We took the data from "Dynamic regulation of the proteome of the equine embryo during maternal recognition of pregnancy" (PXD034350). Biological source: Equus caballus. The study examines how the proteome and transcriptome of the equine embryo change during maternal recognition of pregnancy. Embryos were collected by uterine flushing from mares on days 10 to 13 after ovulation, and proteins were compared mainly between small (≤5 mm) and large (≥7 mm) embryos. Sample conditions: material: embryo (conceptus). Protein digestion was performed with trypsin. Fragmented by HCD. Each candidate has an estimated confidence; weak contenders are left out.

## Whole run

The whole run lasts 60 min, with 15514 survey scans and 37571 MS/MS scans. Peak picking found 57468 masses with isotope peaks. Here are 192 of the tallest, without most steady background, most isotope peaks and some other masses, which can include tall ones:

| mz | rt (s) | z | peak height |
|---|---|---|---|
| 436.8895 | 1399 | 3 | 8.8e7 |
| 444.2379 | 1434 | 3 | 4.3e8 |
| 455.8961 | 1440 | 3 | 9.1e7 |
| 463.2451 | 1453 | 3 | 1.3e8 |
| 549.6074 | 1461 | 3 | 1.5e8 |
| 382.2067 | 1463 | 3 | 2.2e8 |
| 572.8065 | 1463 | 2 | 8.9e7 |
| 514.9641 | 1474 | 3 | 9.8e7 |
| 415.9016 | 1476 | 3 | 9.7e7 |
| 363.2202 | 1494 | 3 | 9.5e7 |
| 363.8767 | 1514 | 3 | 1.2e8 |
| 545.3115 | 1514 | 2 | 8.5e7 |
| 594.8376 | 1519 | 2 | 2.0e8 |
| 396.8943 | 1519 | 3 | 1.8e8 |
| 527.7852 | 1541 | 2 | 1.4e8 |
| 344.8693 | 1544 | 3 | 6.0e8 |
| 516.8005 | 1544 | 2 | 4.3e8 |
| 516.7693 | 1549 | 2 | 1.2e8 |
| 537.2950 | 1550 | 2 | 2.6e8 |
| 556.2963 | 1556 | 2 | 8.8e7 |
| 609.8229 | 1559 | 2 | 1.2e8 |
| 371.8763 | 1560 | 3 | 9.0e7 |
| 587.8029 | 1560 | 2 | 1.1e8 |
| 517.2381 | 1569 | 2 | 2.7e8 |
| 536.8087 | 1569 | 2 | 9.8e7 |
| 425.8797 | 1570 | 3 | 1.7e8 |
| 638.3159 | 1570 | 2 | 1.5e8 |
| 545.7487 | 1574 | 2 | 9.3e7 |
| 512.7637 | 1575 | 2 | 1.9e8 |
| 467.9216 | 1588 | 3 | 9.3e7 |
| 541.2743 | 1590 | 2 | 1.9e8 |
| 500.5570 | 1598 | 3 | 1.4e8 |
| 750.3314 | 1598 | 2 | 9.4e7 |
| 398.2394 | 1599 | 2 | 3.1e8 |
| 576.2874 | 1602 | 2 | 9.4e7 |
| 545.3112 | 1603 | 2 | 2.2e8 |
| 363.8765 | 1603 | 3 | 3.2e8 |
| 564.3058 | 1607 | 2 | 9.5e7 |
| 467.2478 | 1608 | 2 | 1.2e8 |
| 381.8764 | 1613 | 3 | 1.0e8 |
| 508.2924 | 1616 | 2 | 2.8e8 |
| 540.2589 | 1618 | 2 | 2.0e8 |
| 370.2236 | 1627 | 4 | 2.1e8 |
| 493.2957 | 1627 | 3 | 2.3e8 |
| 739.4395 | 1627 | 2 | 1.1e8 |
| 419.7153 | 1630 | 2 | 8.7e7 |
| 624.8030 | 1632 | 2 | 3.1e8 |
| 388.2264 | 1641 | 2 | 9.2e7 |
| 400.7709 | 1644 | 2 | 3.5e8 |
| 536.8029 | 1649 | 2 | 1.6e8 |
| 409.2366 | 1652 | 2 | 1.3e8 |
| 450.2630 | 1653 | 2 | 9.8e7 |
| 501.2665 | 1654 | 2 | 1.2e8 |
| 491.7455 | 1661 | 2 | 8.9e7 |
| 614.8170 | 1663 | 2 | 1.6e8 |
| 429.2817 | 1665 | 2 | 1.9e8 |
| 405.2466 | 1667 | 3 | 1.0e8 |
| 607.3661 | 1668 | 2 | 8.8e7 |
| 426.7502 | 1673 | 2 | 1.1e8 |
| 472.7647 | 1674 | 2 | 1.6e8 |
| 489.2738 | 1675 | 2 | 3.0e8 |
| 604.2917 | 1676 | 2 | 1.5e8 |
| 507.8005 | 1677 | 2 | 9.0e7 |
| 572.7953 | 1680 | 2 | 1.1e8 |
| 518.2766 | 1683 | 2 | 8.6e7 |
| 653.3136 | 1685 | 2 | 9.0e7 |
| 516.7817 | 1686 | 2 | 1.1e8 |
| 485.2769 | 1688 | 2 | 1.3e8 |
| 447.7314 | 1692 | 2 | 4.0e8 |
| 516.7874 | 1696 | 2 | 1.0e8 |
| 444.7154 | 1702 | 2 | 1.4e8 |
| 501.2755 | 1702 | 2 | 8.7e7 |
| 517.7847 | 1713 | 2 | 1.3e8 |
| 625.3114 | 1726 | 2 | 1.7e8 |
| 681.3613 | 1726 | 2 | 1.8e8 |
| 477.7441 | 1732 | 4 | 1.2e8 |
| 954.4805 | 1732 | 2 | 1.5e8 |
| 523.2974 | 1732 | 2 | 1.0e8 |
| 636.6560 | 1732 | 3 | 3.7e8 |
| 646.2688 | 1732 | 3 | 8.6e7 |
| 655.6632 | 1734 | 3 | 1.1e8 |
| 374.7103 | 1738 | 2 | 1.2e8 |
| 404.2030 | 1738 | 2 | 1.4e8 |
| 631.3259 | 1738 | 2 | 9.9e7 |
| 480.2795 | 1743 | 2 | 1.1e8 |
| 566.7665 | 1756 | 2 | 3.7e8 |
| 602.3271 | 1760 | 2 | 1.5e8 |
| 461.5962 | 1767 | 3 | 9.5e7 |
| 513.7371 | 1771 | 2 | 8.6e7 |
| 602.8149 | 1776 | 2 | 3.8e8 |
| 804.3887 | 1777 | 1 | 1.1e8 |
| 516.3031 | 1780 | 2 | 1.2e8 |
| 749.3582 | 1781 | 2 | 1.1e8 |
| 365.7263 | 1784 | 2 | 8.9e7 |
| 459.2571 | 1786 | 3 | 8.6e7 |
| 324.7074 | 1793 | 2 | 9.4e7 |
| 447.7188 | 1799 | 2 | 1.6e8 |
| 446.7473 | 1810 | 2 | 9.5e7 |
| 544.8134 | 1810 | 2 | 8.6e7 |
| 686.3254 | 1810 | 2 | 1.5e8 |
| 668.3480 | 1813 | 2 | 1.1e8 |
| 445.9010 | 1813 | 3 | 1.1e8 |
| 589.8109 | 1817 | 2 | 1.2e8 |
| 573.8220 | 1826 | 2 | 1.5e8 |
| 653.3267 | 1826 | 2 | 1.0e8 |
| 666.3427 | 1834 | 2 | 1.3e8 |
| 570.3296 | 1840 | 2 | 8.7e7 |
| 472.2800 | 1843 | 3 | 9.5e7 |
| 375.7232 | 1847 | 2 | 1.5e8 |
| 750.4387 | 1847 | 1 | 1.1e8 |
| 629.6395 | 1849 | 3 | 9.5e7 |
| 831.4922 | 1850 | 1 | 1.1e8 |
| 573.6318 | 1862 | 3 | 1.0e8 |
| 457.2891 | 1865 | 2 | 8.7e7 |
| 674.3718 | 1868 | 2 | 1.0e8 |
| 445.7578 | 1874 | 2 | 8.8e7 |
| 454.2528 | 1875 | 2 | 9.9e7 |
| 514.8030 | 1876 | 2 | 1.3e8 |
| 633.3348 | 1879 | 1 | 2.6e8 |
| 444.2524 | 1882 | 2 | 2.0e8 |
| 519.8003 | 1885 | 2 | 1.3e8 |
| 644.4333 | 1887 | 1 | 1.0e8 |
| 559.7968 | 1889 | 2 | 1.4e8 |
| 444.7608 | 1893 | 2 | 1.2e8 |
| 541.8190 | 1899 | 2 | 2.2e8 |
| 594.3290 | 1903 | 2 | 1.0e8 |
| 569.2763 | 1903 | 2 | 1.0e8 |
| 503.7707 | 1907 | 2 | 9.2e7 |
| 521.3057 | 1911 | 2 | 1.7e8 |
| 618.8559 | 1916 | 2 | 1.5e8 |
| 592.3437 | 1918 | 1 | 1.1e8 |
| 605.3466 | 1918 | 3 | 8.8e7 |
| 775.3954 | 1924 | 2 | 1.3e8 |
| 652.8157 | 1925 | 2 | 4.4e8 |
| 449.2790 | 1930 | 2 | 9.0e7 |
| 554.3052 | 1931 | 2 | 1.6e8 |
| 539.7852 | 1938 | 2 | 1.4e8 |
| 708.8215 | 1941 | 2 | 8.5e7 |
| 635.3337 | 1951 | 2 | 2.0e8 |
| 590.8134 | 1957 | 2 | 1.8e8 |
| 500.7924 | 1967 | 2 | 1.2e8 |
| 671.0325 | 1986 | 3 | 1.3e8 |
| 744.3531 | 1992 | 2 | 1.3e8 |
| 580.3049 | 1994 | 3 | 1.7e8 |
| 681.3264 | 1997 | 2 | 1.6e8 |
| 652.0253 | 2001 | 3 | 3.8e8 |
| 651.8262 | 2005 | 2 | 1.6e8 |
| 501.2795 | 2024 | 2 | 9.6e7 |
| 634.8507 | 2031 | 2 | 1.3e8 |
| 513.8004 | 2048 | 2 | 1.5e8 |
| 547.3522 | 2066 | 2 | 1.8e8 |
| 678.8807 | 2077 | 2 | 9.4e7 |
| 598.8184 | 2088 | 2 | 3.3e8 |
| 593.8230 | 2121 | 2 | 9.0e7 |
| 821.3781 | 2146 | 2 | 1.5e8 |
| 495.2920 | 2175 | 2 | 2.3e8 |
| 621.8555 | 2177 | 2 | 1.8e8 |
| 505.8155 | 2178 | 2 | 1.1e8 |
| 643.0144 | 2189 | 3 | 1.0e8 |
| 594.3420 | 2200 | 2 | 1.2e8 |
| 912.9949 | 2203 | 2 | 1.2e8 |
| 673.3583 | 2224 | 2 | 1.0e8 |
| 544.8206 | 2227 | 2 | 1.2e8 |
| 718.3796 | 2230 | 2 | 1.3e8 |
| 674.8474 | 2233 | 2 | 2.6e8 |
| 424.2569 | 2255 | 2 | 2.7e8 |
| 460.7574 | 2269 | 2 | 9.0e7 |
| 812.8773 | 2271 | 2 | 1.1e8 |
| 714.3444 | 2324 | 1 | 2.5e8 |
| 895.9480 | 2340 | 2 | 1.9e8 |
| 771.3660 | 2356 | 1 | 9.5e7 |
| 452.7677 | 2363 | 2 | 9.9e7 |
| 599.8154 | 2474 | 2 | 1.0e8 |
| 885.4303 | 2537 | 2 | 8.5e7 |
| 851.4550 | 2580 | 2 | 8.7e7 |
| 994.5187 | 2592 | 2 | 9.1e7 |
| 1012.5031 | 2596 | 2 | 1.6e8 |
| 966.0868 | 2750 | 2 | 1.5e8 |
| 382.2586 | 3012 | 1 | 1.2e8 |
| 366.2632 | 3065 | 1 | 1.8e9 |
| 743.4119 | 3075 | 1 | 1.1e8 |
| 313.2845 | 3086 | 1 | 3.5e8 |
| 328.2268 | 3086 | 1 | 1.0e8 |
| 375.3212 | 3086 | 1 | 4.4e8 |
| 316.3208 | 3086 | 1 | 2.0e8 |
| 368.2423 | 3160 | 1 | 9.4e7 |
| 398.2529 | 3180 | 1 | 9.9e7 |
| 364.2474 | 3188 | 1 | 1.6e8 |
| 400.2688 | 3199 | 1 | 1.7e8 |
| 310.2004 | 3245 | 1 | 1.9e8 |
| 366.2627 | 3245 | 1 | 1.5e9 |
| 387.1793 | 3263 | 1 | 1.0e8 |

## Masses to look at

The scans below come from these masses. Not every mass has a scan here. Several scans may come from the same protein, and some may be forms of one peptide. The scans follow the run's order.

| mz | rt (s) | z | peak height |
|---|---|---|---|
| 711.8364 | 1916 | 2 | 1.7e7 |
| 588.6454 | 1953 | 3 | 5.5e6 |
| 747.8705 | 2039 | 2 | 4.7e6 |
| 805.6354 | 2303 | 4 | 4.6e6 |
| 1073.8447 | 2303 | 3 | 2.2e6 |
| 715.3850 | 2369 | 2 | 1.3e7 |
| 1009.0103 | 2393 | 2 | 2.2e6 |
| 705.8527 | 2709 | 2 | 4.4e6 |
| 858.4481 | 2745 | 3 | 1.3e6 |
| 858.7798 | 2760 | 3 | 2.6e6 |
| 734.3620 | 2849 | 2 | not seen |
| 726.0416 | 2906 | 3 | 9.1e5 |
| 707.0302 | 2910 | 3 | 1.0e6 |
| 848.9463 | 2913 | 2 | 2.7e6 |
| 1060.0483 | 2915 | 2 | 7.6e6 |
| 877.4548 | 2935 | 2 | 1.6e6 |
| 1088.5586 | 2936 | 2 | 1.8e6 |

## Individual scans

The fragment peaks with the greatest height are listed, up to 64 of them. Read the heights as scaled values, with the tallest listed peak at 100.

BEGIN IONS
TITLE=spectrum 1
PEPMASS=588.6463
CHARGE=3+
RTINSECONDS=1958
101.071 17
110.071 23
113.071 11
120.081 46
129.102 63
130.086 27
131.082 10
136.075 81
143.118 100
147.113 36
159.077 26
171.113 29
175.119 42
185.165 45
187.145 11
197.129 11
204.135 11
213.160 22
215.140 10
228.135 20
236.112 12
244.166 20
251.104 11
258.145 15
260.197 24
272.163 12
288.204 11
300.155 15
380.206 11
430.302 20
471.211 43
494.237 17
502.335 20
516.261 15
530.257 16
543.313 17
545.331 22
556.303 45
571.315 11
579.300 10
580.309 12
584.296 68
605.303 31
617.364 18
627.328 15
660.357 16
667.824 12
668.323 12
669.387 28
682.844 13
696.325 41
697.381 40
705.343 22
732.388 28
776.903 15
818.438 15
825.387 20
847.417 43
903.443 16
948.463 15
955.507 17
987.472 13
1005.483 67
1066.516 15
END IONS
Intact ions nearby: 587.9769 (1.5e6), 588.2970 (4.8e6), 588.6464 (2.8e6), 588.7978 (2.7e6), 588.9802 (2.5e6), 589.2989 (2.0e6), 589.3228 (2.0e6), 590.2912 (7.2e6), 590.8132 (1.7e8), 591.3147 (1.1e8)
Assigned peaks:
ion	m/z
y1	147.11
y2	260.20
y3++	187.15
y4	430.30
y10++	580.31
b5	605.30
b7	825.39
b9++	530.26
b11++	667.82
b12++	696.33
y1-H2O	129.10
y1-NH3	130.09
Q immonium	101.07
H immonium	110.07
F immonium	120.08
Y immonium	136.08
b11++ isotope	668.32
Peptide candidates:
- LRGYDYGPHFQGILK [firm]
From: Fatty acid synthase (FASN, F7DDN1)

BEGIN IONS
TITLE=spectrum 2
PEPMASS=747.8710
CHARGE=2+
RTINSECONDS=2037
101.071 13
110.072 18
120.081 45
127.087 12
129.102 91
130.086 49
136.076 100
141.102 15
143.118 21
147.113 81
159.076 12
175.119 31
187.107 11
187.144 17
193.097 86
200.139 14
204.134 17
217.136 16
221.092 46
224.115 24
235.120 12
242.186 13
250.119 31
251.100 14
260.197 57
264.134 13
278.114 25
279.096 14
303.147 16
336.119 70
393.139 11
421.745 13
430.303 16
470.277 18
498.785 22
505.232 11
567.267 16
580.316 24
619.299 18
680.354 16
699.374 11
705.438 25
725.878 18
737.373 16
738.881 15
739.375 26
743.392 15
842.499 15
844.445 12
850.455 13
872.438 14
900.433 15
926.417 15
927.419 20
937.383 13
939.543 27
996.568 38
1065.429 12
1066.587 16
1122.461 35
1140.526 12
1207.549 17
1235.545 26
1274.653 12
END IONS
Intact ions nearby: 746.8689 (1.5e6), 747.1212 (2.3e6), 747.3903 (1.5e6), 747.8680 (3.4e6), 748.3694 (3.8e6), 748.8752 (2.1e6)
Against scan 1, the neutral mass is about 269.19 Da lighter. Recurring here: that scan's y1, y2, y4 and y10++. Moved by the same mass: that scan's b5 to 336.12 (b3 here).
Assigned peaks:
ion	m/z
y1	147.11
y2	260.20
y4	430.30
y7	842.50
y7++	421.75
y8	939.54
y8++	470.28
y9	996.57
y9++	498.79
y10++	580.32
y11	1274.65
b2	221.09
b3	336.12
b8	937.38
b10	1122.46
b11	1235.55
y1-H2O	129.10
y1-NH3	130.09
y2-H2O	242.19
a2	193.10
a11	1207.55
internal PH	235.12
internal YD-CO	251.10
internal YD	279.10
internal PHFQG	567.27
internal PHFQGI	680.35
Q immonium	101.07
H immonium	110.07
F immonium	120.08
Y immonium	136.08
Peptide candidates:
- GYDYGPHFQGILK [firm]
From: Fatty acid synthase (FASN, F7DDN1)

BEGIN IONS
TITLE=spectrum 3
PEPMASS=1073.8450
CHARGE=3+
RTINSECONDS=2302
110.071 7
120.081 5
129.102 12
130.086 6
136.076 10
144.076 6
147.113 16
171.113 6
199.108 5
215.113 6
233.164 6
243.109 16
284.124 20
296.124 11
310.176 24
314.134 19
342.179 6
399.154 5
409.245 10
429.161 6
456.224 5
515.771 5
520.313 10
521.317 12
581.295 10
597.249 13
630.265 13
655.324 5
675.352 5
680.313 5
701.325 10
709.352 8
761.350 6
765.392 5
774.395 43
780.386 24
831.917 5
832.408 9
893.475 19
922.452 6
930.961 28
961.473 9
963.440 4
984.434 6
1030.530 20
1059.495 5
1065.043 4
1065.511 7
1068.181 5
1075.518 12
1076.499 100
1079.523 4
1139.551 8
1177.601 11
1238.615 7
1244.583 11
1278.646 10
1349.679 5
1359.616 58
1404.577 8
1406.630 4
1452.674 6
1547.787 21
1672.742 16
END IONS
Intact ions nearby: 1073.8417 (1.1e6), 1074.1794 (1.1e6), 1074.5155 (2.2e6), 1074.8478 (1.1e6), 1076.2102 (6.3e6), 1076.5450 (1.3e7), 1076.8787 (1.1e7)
Assigned peaks:
ion	m/z
y1	147.11
y2	310.18
y3	409.25
y5	581.30
y6	709.35
y7	780.39
y8	893.48
y9	1030.53
y9++	515.77
y10	1177.60
y11	1278.65
y12	1349.68
y12++	675.35
y14	1547.79
y14++	774.40
y15++	831.92
y17++	930.96
b6	761.35
b8	961.47
b9	1076.50
b11	1244.58
b12	1359.62
b12++	680.31
b15	1672.74
y1-H2O	129.10
y1-NH3	130.09
y14-H2O++	765.39
y17-NH3++	922.45
a2	233.16
p-NH3+++	1068.18
internal PT-CO	171.11
internal PT	199.11
internal DPA	284.12
internal DPT-H2O	296.12
internal DPT	314.13
internal DPAD	399.15
internal DPTD	429.16
internal PADPTD	597.25
internal PTATFH	655.32
H immonium	110.07
F immonium	120.08
Y immonium	136.08
Peptide candidates:
- LFDNRDSLDPADPTDPTATFHLAQGDVYK [firm]
From: Fatty acid synthase (FASN, F7DDN1)

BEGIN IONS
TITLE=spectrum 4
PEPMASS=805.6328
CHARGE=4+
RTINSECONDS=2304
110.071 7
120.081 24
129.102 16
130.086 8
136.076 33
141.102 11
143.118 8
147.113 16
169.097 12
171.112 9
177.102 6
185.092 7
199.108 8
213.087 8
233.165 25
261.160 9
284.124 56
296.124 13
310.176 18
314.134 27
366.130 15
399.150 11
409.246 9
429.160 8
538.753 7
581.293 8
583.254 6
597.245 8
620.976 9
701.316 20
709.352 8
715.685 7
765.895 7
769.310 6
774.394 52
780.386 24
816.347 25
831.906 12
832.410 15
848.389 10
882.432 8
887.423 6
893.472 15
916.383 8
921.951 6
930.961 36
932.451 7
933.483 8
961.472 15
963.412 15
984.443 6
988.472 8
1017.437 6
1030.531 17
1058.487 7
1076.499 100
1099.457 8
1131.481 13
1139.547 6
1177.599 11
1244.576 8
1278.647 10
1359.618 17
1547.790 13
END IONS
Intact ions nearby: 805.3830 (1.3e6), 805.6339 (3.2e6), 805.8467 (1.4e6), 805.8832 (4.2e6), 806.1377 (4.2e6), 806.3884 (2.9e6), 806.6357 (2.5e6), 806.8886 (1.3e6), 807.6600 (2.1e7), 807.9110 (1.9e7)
The same neutral mass as scan 3, in a different charge state and at about the same time. Recurring here: scan 3's y8, y9, y10, y11, y14, y14++, y15++ and y17++.
Assigned peaks:
ion	m/z
y1	147.11
y2	310.18
y3	409.25
y5	581.29
y6	709.35
y7	780.39
y8	893.47
y9	1030.53
y10	1177.60
y11	1278.65
y14	1547.79
y14++	774.39
y15++	831.91
y16++	882.43
y17++	930.96
y17+++	620.98
y18++	988.47
b2	261.16
b7	848.39
b8	961.47
b9	1076.50
b9++	538.75
b12	1359.62
y1-H2O	129.10
y1-NH3	130.09
y17-H2O++	921.95
b9-H2O	1058.49
a2	233.17
a8	933.48
internal PA-CO	141.10
internal PA	169.10
internal PT-CO	171.11
internal DP-CO	185.09
internal PT	199.11
internal DP	213.09
internal DPA	284.12
internal DPT-H2O	296.12
internal DPT	314.13
internal DPAD	399.15
internal DPTD	429.16
H immonium	110.07
F immonium	120.08
Y immonium	136.08
y15++ isotope	832.41
Peptide candidates:
- LFDNRDSLDPADPTDPTATFHLAQGDVYK [firm]
From: Fatty acid synthase (FASN, F7DDN1)

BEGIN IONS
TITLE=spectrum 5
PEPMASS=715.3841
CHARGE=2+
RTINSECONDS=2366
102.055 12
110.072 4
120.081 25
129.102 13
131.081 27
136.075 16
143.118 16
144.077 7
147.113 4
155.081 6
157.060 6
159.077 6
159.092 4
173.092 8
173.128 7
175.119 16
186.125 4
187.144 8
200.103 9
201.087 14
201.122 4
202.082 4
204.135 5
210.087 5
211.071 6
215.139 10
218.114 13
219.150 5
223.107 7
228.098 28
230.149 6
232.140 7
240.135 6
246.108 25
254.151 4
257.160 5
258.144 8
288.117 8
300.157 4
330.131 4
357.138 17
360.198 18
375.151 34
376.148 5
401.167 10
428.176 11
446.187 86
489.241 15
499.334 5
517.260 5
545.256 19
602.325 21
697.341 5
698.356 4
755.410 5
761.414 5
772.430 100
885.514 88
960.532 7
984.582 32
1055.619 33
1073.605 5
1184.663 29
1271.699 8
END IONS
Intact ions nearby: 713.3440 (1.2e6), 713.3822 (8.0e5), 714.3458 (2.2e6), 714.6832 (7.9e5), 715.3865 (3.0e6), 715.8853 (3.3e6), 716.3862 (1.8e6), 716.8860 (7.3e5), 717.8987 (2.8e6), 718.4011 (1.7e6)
Assigned peaks:
ion	m/z
y1	175.12
y2	232.14
y3	360.20
y4	489.24
y5	602.33
y7	772.43
y8	885.51
y9	984.58
y10	1055.62
y11	1184.66
y12	1271.70
b1	159.08
b2	246.11
b3	375.15
b4	446.19
b5	545.26
y7-NH3	755.41
b2-H2O	228.10
b3-H2O	357.14
b4-H2O	428.18
a1	131.08
a2	218.11
a5	517.26
internal EA-CO	173.09
internal EA	201.09
internal SEA	288.12
internal EAV	300.16
E immonium	102.06
Peptide candidates:
- [Carbamidomethyl]-TSEAVLGLLEQGR [good]
From: Fatty acid synthase (FASN, F7DDN1)

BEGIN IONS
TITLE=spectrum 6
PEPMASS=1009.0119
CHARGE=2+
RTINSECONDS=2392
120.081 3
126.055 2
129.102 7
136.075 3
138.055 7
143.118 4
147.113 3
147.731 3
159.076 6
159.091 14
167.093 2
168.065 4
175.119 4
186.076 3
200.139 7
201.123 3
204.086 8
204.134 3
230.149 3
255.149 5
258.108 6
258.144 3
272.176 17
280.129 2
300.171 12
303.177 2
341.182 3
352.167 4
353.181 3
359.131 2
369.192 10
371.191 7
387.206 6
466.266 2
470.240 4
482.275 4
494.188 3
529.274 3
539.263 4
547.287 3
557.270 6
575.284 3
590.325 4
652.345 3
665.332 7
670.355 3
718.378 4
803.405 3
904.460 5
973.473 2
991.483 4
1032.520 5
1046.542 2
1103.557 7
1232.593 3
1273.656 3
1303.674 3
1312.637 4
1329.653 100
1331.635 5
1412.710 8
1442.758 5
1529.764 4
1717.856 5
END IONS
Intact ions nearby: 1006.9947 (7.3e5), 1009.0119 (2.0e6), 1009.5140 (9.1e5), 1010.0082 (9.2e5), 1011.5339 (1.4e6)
Assigned peaks: -
Peptide candidates: unidentified

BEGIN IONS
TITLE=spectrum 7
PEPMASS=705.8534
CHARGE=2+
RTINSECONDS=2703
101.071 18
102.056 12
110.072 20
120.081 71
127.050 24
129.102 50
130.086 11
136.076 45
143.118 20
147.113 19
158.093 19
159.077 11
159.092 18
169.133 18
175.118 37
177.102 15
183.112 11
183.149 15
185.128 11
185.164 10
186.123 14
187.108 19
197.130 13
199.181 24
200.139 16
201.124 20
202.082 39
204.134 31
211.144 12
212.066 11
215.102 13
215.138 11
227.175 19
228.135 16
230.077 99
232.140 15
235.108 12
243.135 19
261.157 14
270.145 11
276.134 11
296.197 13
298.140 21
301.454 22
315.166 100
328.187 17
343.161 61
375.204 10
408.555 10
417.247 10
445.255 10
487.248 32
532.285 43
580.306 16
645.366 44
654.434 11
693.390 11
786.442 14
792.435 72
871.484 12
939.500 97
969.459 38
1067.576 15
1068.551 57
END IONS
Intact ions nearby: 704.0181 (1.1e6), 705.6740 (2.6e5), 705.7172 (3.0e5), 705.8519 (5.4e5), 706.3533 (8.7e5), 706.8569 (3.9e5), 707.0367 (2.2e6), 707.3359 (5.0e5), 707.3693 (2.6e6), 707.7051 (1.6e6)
Assigned peaks:
ion	m/z
y1	175.12
y2	232.14
y4	445.26
y5	532.29
y6	645.37
y7	792.44
y8	939.50
y9	1068.55
b2	230.08
b3	343.16
y1-NH3	158.09
b2-H2O	212.07
a2	202.08
a3	315.17
internal LS-H2O	183.11
internal NL-CO	200.14
internal LS	201.12
internal LE-CO	215.14
internal NL	228.14
internal LE	243.14
internal FL	261.16
E immonium	102.06
F immonium	120.08
Peptide candidates:
- DNLEFFLSNVGR [firm]
From: Fatty acid synthase (FASN, F7DDN1)

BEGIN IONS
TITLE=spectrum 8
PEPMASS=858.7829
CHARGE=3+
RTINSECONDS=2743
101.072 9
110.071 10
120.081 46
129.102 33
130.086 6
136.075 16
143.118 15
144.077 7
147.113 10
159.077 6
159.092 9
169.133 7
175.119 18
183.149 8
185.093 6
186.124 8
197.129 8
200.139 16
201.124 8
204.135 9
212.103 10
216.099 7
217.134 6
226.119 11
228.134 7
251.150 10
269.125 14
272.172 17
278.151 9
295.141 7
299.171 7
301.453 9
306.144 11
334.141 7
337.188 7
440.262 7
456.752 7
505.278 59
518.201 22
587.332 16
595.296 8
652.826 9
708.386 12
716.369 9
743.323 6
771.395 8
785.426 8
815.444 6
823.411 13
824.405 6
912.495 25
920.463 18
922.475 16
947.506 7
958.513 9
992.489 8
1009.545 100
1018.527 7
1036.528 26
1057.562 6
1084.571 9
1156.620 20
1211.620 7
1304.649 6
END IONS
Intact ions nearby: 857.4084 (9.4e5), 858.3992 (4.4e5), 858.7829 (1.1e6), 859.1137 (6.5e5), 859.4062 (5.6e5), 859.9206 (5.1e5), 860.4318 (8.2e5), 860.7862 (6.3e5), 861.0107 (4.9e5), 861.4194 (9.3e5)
Assigned peaks:
ion	m/z
y1	175.12
y2	272.17
y4	440.26
y5	587.33
y6	716.37
y7	815.44
y8	912.50
y8++	456.75
y9	1009.55
y9++	505.28
y10	1156.62
y19++	1018.53
b7	824.41
b15-NH3++	823.41
a2	251.15
internal PV-CO	169.13
internal PV	197.13
internal NP	212.10
internal PNG	269.13
H immonium	110.07
F immonium	120.08
Peptide candidates:
- [Formyl]-LHLM[Oxidation]GIDVNPNGLFPPVEFPAPR [tentative]
From: Fatty acid synthase (FASN, F7DDN1), if the peptide is right

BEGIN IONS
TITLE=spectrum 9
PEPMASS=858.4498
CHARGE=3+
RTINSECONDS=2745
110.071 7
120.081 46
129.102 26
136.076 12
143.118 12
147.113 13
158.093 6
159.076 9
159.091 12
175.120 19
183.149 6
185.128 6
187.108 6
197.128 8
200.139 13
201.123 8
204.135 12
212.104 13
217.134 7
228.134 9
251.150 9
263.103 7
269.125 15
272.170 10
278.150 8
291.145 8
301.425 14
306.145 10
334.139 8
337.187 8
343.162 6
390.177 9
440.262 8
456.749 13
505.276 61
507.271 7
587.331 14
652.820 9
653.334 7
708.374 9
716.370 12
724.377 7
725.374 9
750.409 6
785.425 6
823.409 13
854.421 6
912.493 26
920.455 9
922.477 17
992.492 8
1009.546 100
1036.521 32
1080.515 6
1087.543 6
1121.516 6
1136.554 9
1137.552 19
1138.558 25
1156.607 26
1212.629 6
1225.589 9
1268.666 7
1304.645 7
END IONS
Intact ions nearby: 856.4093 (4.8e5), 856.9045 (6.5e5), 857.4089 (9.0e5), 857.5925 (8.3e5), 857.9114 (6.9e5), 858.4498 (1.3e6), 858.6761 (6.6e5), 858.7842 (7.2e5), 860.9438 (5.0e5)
Assigned peaks: -
Peptide candidates: no confident match

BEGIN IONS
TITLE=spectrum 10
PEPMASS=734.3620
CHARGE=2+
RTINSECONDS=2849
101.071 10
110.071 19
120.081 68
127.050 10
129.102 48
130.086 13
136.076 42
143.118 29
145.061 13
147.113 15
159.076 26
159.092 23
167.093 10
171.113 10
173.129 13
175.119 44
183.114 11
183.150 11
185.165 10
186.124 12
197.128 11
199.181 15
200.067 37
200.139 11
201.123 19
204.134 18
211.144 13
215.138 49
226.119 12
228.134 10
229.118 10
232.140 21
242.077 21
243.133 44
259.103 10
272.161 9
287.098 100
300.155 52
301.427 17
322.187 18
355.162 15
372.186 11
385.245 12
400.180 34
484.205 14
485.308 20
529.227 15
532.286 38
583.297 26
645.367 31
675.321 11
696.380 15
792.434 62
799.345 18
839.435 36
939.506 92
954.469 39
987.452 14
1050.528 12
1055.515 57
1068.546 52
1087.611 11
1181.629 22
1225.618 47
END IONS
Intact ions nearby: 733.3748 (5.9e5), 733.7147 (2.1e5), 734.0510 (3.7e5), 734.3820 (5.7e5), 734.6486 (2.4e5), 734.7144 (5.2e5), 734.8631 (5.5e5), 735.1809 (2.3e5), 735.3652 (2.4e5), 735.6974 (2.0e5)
Compared with scan 7, the neutral mass is about 57.02 Da heavier. Recurring here: scan 7's y1, y2, y5, y6, y7, y8 and y9. Shifted by that mass: scan 7's b2 to 287.10, b3 to 400.18.
Assigned peaks:
ion	m/z
y1	175.12
y2	232.14
y5	532.29
y6	645.37
y7	792.43
y8	939.51
y9	1068.55
y10	1181.63
b2	287.10
b3	400.18
b4	529.23
y9-H2O	1050.53
a1	145.06
a2	259.10
a3	372.19
F immonium	120.08
Peptide candidates:
- [Carbamidomethyl]-DNLEFFLSNVGR [tentative]
- D[Carbamidomethyl]NLEFFLSNVGR [speculative]
From: Fatty acid synthase (FASN, F7DDN1), if the peptide is right

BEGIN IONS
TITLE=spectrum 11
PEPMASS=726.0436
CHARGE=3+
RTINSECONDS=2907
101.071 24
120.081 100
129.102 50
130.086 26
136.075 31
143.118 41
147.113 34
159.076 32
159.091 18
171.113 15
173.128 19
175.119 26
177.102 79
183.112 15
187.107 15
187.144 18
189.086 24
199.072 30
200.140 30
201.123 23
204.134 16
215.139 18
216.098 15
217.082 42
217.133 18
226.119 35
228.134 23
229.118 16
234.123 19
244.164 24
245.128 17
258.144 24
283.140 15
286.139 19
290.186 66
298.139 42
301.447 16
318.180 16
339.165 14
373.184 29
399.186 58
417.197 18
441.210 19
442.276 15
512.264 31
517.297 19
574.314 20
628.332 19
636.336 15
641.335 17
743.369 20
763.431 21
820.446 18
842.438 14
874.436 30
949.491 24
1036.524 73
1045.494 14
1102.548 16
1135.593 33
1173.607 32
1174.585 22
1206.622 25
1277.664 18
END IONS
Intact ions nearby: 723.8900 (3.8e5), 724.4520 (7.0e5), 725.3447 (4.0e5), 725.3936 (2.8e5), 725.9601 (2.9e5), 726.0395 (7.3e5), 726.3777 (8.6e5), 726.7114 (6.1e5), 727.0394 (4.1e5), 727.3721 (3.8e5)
Assigned peaks:
ion	m/z
y1	147.11
y4	574.31
y6	820.45
y7	949.49
y8	1036.52
y9	1135.59
y10	1206.62
y11	1277.66
b2	217.08
b4	417.20
y1-H2O	129.10
y1-NH3	130.09
y13-NH3++	743.37
b2-H2O	199.07
b3-H2O	298.14
b4-H2O	399.19
b5-H2O	512.26
a2	189.09
internal ISG	258.14
internal GPQ	283.14
Q immonium	101.07
F immonium	120.08
Peptide candidates:
- DTVTISGPQAAVSEFVE[Carbamidomethyl]QLK [tentative]
- DTVTISGPQAAVSE[Carbamidomethyl]FVEQLK [speculative]
From: Fatty acid synthase (FASN, F7DDN1), if the peptide is right

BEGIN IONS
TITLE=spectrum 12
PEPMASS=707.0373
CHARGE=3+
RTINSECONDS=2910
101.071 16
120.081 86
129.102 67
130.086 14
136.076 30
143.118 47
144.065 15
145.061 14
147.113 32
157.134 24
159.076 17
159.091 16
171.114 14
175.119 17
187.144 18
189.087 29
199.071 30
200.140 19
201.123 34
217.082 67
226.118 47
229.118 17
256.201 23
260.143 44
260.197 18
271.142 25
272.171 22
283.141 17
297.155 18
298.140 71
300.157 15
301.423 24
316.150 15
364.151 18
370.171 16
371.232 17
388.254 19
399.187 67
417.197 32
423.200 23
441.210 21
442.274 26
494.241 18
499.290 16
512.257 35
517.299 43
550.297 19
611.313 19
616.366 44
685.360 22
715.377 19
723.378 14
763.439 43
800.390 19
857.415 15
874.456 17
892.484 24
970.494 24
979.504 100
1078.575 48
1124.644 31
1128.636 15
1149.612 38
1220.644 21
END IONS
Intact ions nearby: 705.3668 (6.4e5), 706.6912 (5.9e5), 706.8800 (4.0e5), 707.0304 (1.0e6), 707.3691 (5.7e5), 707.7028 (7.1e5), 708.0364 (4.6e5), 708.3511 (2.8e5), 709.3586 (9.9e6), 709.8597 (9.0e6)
Assigned peaks:
ion	m/z
y1	147.11
y2	260.20
y3	388.25
y4	517.30
y5	616.37
y6	763.44
y7	892.48
y8	979.50
y9	1078.58
y10	1149.61
y11	1220.64
y13++	723.38
b2	217.08
b3	316.15
b4	417.20
b10	970.49
y1-H2O	129.10
y1-NH3	130.09
y3-NH3	371.23
y4-H2O	499.29
y7-H2O	874.46
b2-H2O	199.07
b3-H2O	298.14
b4-H2O	399.19
a2	189.09
internal AV-CO	143.12
internal SG	145.06
internal AV	171.11
internal TV	201.12
internal PQ	226.12
internal VE	229.12
internal GPQ	283.14
internal PQA	297.16
internal SEF	364.15
internal SGPQ	370.17
Q immonium	101.07
F immonium	120.08
Peptide candidates:
- DTVTISGPQAAVSEFVEQLK [firm]
From: Fatty acid synthase (FASN, F7DDN1)

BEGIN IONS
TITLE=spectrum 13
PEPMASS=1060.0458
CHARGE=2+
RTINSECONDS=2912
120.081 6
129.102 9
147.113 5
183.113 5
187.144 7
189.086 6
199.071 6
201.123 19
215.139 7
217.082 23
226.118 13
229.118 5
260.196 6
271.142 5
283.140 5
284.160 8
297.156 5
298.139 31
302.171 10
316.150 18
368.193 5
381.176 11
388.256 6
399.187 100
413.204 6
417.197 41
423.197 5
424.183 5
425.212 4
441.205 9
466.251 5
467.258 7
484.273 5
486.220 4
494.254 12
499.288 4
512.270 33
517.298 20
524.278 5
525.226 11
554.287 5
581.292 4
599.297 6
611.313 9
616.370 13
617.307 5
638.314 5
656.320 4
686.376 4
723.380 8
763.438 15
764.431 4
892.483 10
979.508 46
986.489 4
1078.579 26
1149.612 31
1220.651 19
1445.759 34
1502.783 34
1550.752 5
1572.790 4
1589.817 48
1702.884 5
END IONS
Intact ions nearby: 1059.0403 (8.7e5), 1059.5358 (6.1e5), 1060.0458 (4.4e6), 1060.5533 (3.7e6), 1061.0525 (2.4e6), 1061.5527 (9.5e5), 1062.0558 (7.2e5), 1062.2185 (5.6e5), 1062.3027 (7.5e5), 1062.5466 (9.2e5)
Same neutral mass as scan 12, in a different charge state and at about the same time. Recurring here: that scan's y5, y6, y7, y8, y9, y10, y11 and y13++.
Assigned peaks:
ion	m/z
y1	147.11
y2	260.20
y3	388.26
y4	517.30
y5	616.37
y6	763.44
y7	892.48
y8	979.51
y9	1078.58
y10	1149.61
y11	1220.65
y13	1445.76
y13++	723.38
y14	1502.78
y15	1589.82
y16	1702.88
b2	217.08
b3	316.15
b4	417.20
b6	617.31
y1-H2O	129.10
y4-H2O	499.29
y15-NH3	1572.79
b2-H2O	199.07
b3-H2O	298.14
b4-H2O	399.19
b5-H2O	512.27
b6-H2O	599.30
b7-H2O	656.32
a2	189.09
internal TV-H2O	183.11
internal TI-CO	187.14
internal TV	201.12
internal TI	215.14
internal PQ	226.12
internal VE	229.12
internal QAA	271.14
internal GPQ	283.14
internal TVT-H2O	284.16
internal PQA	297.16
internal TVT	302.17
internal PQAA	368.19
internal PQAAV	467.26
F immonium	120.08
Peptide candidates:
- DTVTISGPQAAVSEFVEQLK [firm]
From: Fatty acid synthase (FASN, F7DDN1)

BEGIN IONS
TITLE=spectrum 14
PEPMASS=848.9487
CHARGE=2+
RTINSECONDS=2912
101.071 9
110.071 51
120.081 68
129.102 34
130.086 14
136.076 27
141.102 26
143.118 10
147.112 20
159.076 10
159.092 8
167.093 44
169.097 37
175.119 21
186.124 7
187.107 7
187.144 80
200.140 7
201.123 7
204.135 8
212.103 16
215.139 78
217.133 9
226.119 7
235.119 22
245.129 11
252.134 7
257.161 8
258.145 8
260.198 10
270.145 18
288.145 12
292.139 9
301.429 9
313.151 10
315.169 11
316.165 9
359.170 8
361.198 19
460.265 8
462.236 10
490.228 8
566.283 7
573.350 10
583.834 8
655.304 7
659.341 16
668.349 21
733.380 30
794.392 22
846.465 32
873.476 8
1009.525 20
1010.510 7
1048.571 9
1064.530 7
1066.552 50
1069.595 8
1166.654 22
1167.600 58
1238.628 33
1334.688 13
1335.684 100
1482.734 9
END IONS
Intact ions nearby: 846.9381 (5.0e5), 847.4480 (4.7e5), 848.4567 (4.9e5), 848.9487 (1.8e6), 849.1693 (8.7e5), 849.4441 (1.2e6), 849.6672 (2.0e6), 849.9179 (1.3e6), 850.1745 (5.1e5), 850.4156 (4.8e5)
Assigned peaks:
ion	m/z
y1	175.12
y2	361.20
y3	460.27
y4	573.35
y5	733.38
y6	846.47
y7	1009.53
y8	1066.55
y9	1167.60
y10	1238.63
y11	1335.68
y11++	668.35
y12	1482.73
b2	215.14
y11-H2O++	659.34
a2	187.14
internal PA-CO	141.10
internal TG	159.08
internal PA	169.10
internal FP-CO	217.13
internal FP	245.13
internal PAT-H2O	252.13
internal PAT	270.15
internal FPA	316.17
internal PATGY	490.23
F immonium	120.08
Y immonium	136.08
W immonium	159.09
Peptide candidates:
- TLFPATGYLC[Carbamidomethyl]LVWR [firm]
From: Fatty acid synthase (FASN, F7DDN1)

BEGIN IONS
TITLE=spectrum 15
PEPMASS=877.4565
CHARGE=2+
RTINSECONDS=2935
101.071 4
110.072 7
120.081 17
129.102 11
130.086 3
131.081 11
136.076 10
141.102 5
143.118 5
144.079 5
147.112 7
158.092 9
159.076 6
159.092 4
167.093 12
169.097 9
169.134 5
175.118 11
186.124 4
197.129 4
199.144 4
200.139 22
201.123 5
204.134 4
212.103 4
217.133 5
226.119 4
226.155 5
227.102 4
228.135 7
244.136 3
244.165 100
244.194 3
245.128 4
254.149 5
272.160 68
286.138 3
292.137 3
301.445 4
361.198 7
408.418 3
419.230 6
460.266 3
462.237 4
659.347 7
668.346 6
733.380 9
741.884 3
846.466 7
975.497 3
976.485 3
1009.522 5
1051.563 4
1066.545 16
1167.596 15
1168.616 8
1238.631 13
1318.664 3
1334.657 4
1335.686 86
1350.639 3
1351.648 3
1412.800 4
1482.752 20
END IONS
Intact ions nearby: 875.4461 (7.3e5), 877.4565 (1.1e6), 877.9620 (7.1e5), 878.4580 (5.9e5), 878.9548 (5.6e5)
Relative to scan 14, the neutral mass is about 57.02 Da heavier. Shared peaks include scan 14's y6, y7, y8, y9, y10, y11, y11++ and y12. Moved by the same mass: that scan's b2 to 272.16.
Assigned peaks:
ion	m/z
y1	175.12
y2	361.20
y3	460.27
y5	733.38
y6	846.47
y7	1009.52
y8	1066.55
y9	1167.60
y10	1238.63
y11	1335.69
y11++	668.35
y12	1482.75
y12++	741.88
b1	159.08
b2	272.16
b3	419.23
y1-NH3	158.09
y11-NH3	1318.66
y11-H2O++	659.35
b2-H2O	254.15
a1	131.08
a2	244.17
internal PA-CO	141.10
internal PA	169.10
internal FP-CO	217.13
internal FP	245.13
F immonium	120.08
Y immonium	136.08
W immonium	159.09
Peptide candidates:
- [Carbamidomethyl]-TLFPATGYLC[Carbamidomethyl]LVWR [good]
From: Fatty acid synthase (FASN, F7DDN1)

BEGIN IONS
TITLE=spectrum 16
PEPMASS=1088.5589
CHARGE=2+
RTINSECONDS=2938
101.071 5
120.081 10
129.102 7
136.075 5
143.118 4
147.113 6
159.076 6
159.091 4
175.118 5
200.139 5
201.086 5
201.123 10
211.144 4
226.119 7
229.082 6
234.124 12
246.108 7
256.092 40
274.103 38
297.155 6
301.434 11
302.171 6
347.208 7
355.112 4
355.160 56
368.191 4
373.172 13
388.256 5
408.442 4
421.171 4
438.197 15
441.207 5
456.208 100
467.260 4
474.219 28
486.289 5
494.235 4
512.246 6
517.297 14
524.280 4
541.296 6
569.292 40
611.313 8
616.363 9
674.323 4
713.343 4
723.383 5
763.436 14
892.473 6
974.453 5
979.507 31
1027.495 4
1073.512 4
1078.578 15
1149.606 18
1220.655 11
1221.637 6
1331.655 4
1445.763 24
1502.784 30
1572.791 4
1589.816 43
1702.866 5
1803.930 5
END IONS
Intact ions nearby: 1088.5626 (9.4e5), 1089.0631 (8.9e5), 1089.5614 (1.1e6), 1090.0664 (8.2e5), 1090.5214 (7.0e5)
Against scan 12, the neutral mass is about 57.01 Da heavier. The peaks in common include scan 12's y5, y6, y7, y8, y9, y10, y11 and y13++. Shifted by that mass: scan 12's b2 to 274.10, b3 to 373.17, b4 to 474.22, b10 to 1027.50.
Assigned peaks:
ion	m/z
y1	147.11
y3	388.26
y4	517.30
y5	616.36
y6	763.44
y7	892.47
y8	979.51
y9	1078.58
y10	1149.61
y11	1220.66
y13	1445.76
y13++	723.38
y14	1502.78
y15	1589.82
y17	1803.93
b2	274.10
b3	373.17
b4	474.22
b10	1027.50
y1-H2O	129.10
y15-NH3	1572.79
b2-H2O	256.09
b3-H2O	355.16
b4-H2O	456.21
b5-H2O	569.29
b7-H2O	713.34
a2	246.11
internal TV	201.12
internal PQ	226.12
internal PQA	297.16
internal TVT	302.17
internal PQAA	368.19
internal PQAAV	467.26
Q immonium	101.07
F immonium	120.08
Peptide candidates:
- [Carbamidomethyl]-DTVTISGPQAAVSEFVEQLK [tentative]
- D[Carbamidomethyl]TVTISGPQAAVSEFVEQLK [speculative]
From: Fatty acid synthase (FASN, F7DDN1), if the peptide is right

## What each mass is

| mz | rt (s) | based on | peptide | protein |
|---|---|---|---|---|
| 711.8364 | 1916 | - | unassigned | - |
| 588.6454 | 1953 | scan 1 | LRGYDYGPHFQGILK | FASN |
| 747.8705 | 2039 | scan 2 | GYDYGPHFQGILK | FASN |
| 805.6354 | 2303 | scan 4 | LFDNRDSLDPADPTDPTATFHLAQGDVYK | FASN |
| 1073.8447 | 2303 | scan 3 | LFDNRDSLDPADPTDPTATFHLAQGDVYK | FASN |
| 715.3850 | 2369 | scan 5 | [Carbamidomethyl]-TSEAVLGLLEQGR | FASN |
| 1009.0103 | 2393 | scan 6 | unassigned | - |
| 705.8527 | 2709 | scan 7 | DNLEFFLSNVGR | FASN |
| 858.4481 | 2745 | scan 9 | unassigned | - |
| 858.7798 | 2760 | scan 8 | [Formyl]-LHLM[Oxidation]GIDVNPNGLFPPVEFPAPR (only a guess) | FASN, if the peptide is right |
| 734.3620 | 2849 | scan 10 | [Carbamidomethyl]-DNLEFFLSNVGR (uncertain) | FASN, if the peptide is right |
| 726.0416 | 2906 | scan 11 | DTVTISGPQAAVSEFVE[Carbamidomethyl]QLK (only a guess) | FASN, if the peptide is right |
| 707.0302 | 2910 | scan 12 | DTVTISGPQAAVSEFVEQLK | FASN |
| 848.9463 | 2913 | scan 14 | TLFPATGYLC[Carbamidomethyl]LVWR | FASN |
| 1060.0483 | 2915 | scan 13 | DTVTISGPQAAVSEFVEQLK | FASN |
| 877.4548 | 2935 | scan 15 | [Carbamidomethyl]-TLFPATGYLC[Carbamidomethyl]LVWR | FASN |
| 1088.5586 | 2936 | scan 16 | [Carbamidomethyl]-DTVTISGPQAAVSEFVEQLK (uncertain) | FASN, if the peptide is right |

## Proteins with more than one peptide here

- Scans 1, 2, 3, 4, 5, 7, 12, 13, 14 and 15: 7 peptides of Fatty acid synthase (FASN, F7DDN1). These scans cover residues 508-520, 725-744, 869-880, 962-975, 1046-1074 and 1078-1092 of its 2594 residues. Scans 8, 10, 11 and 16 may belong here too.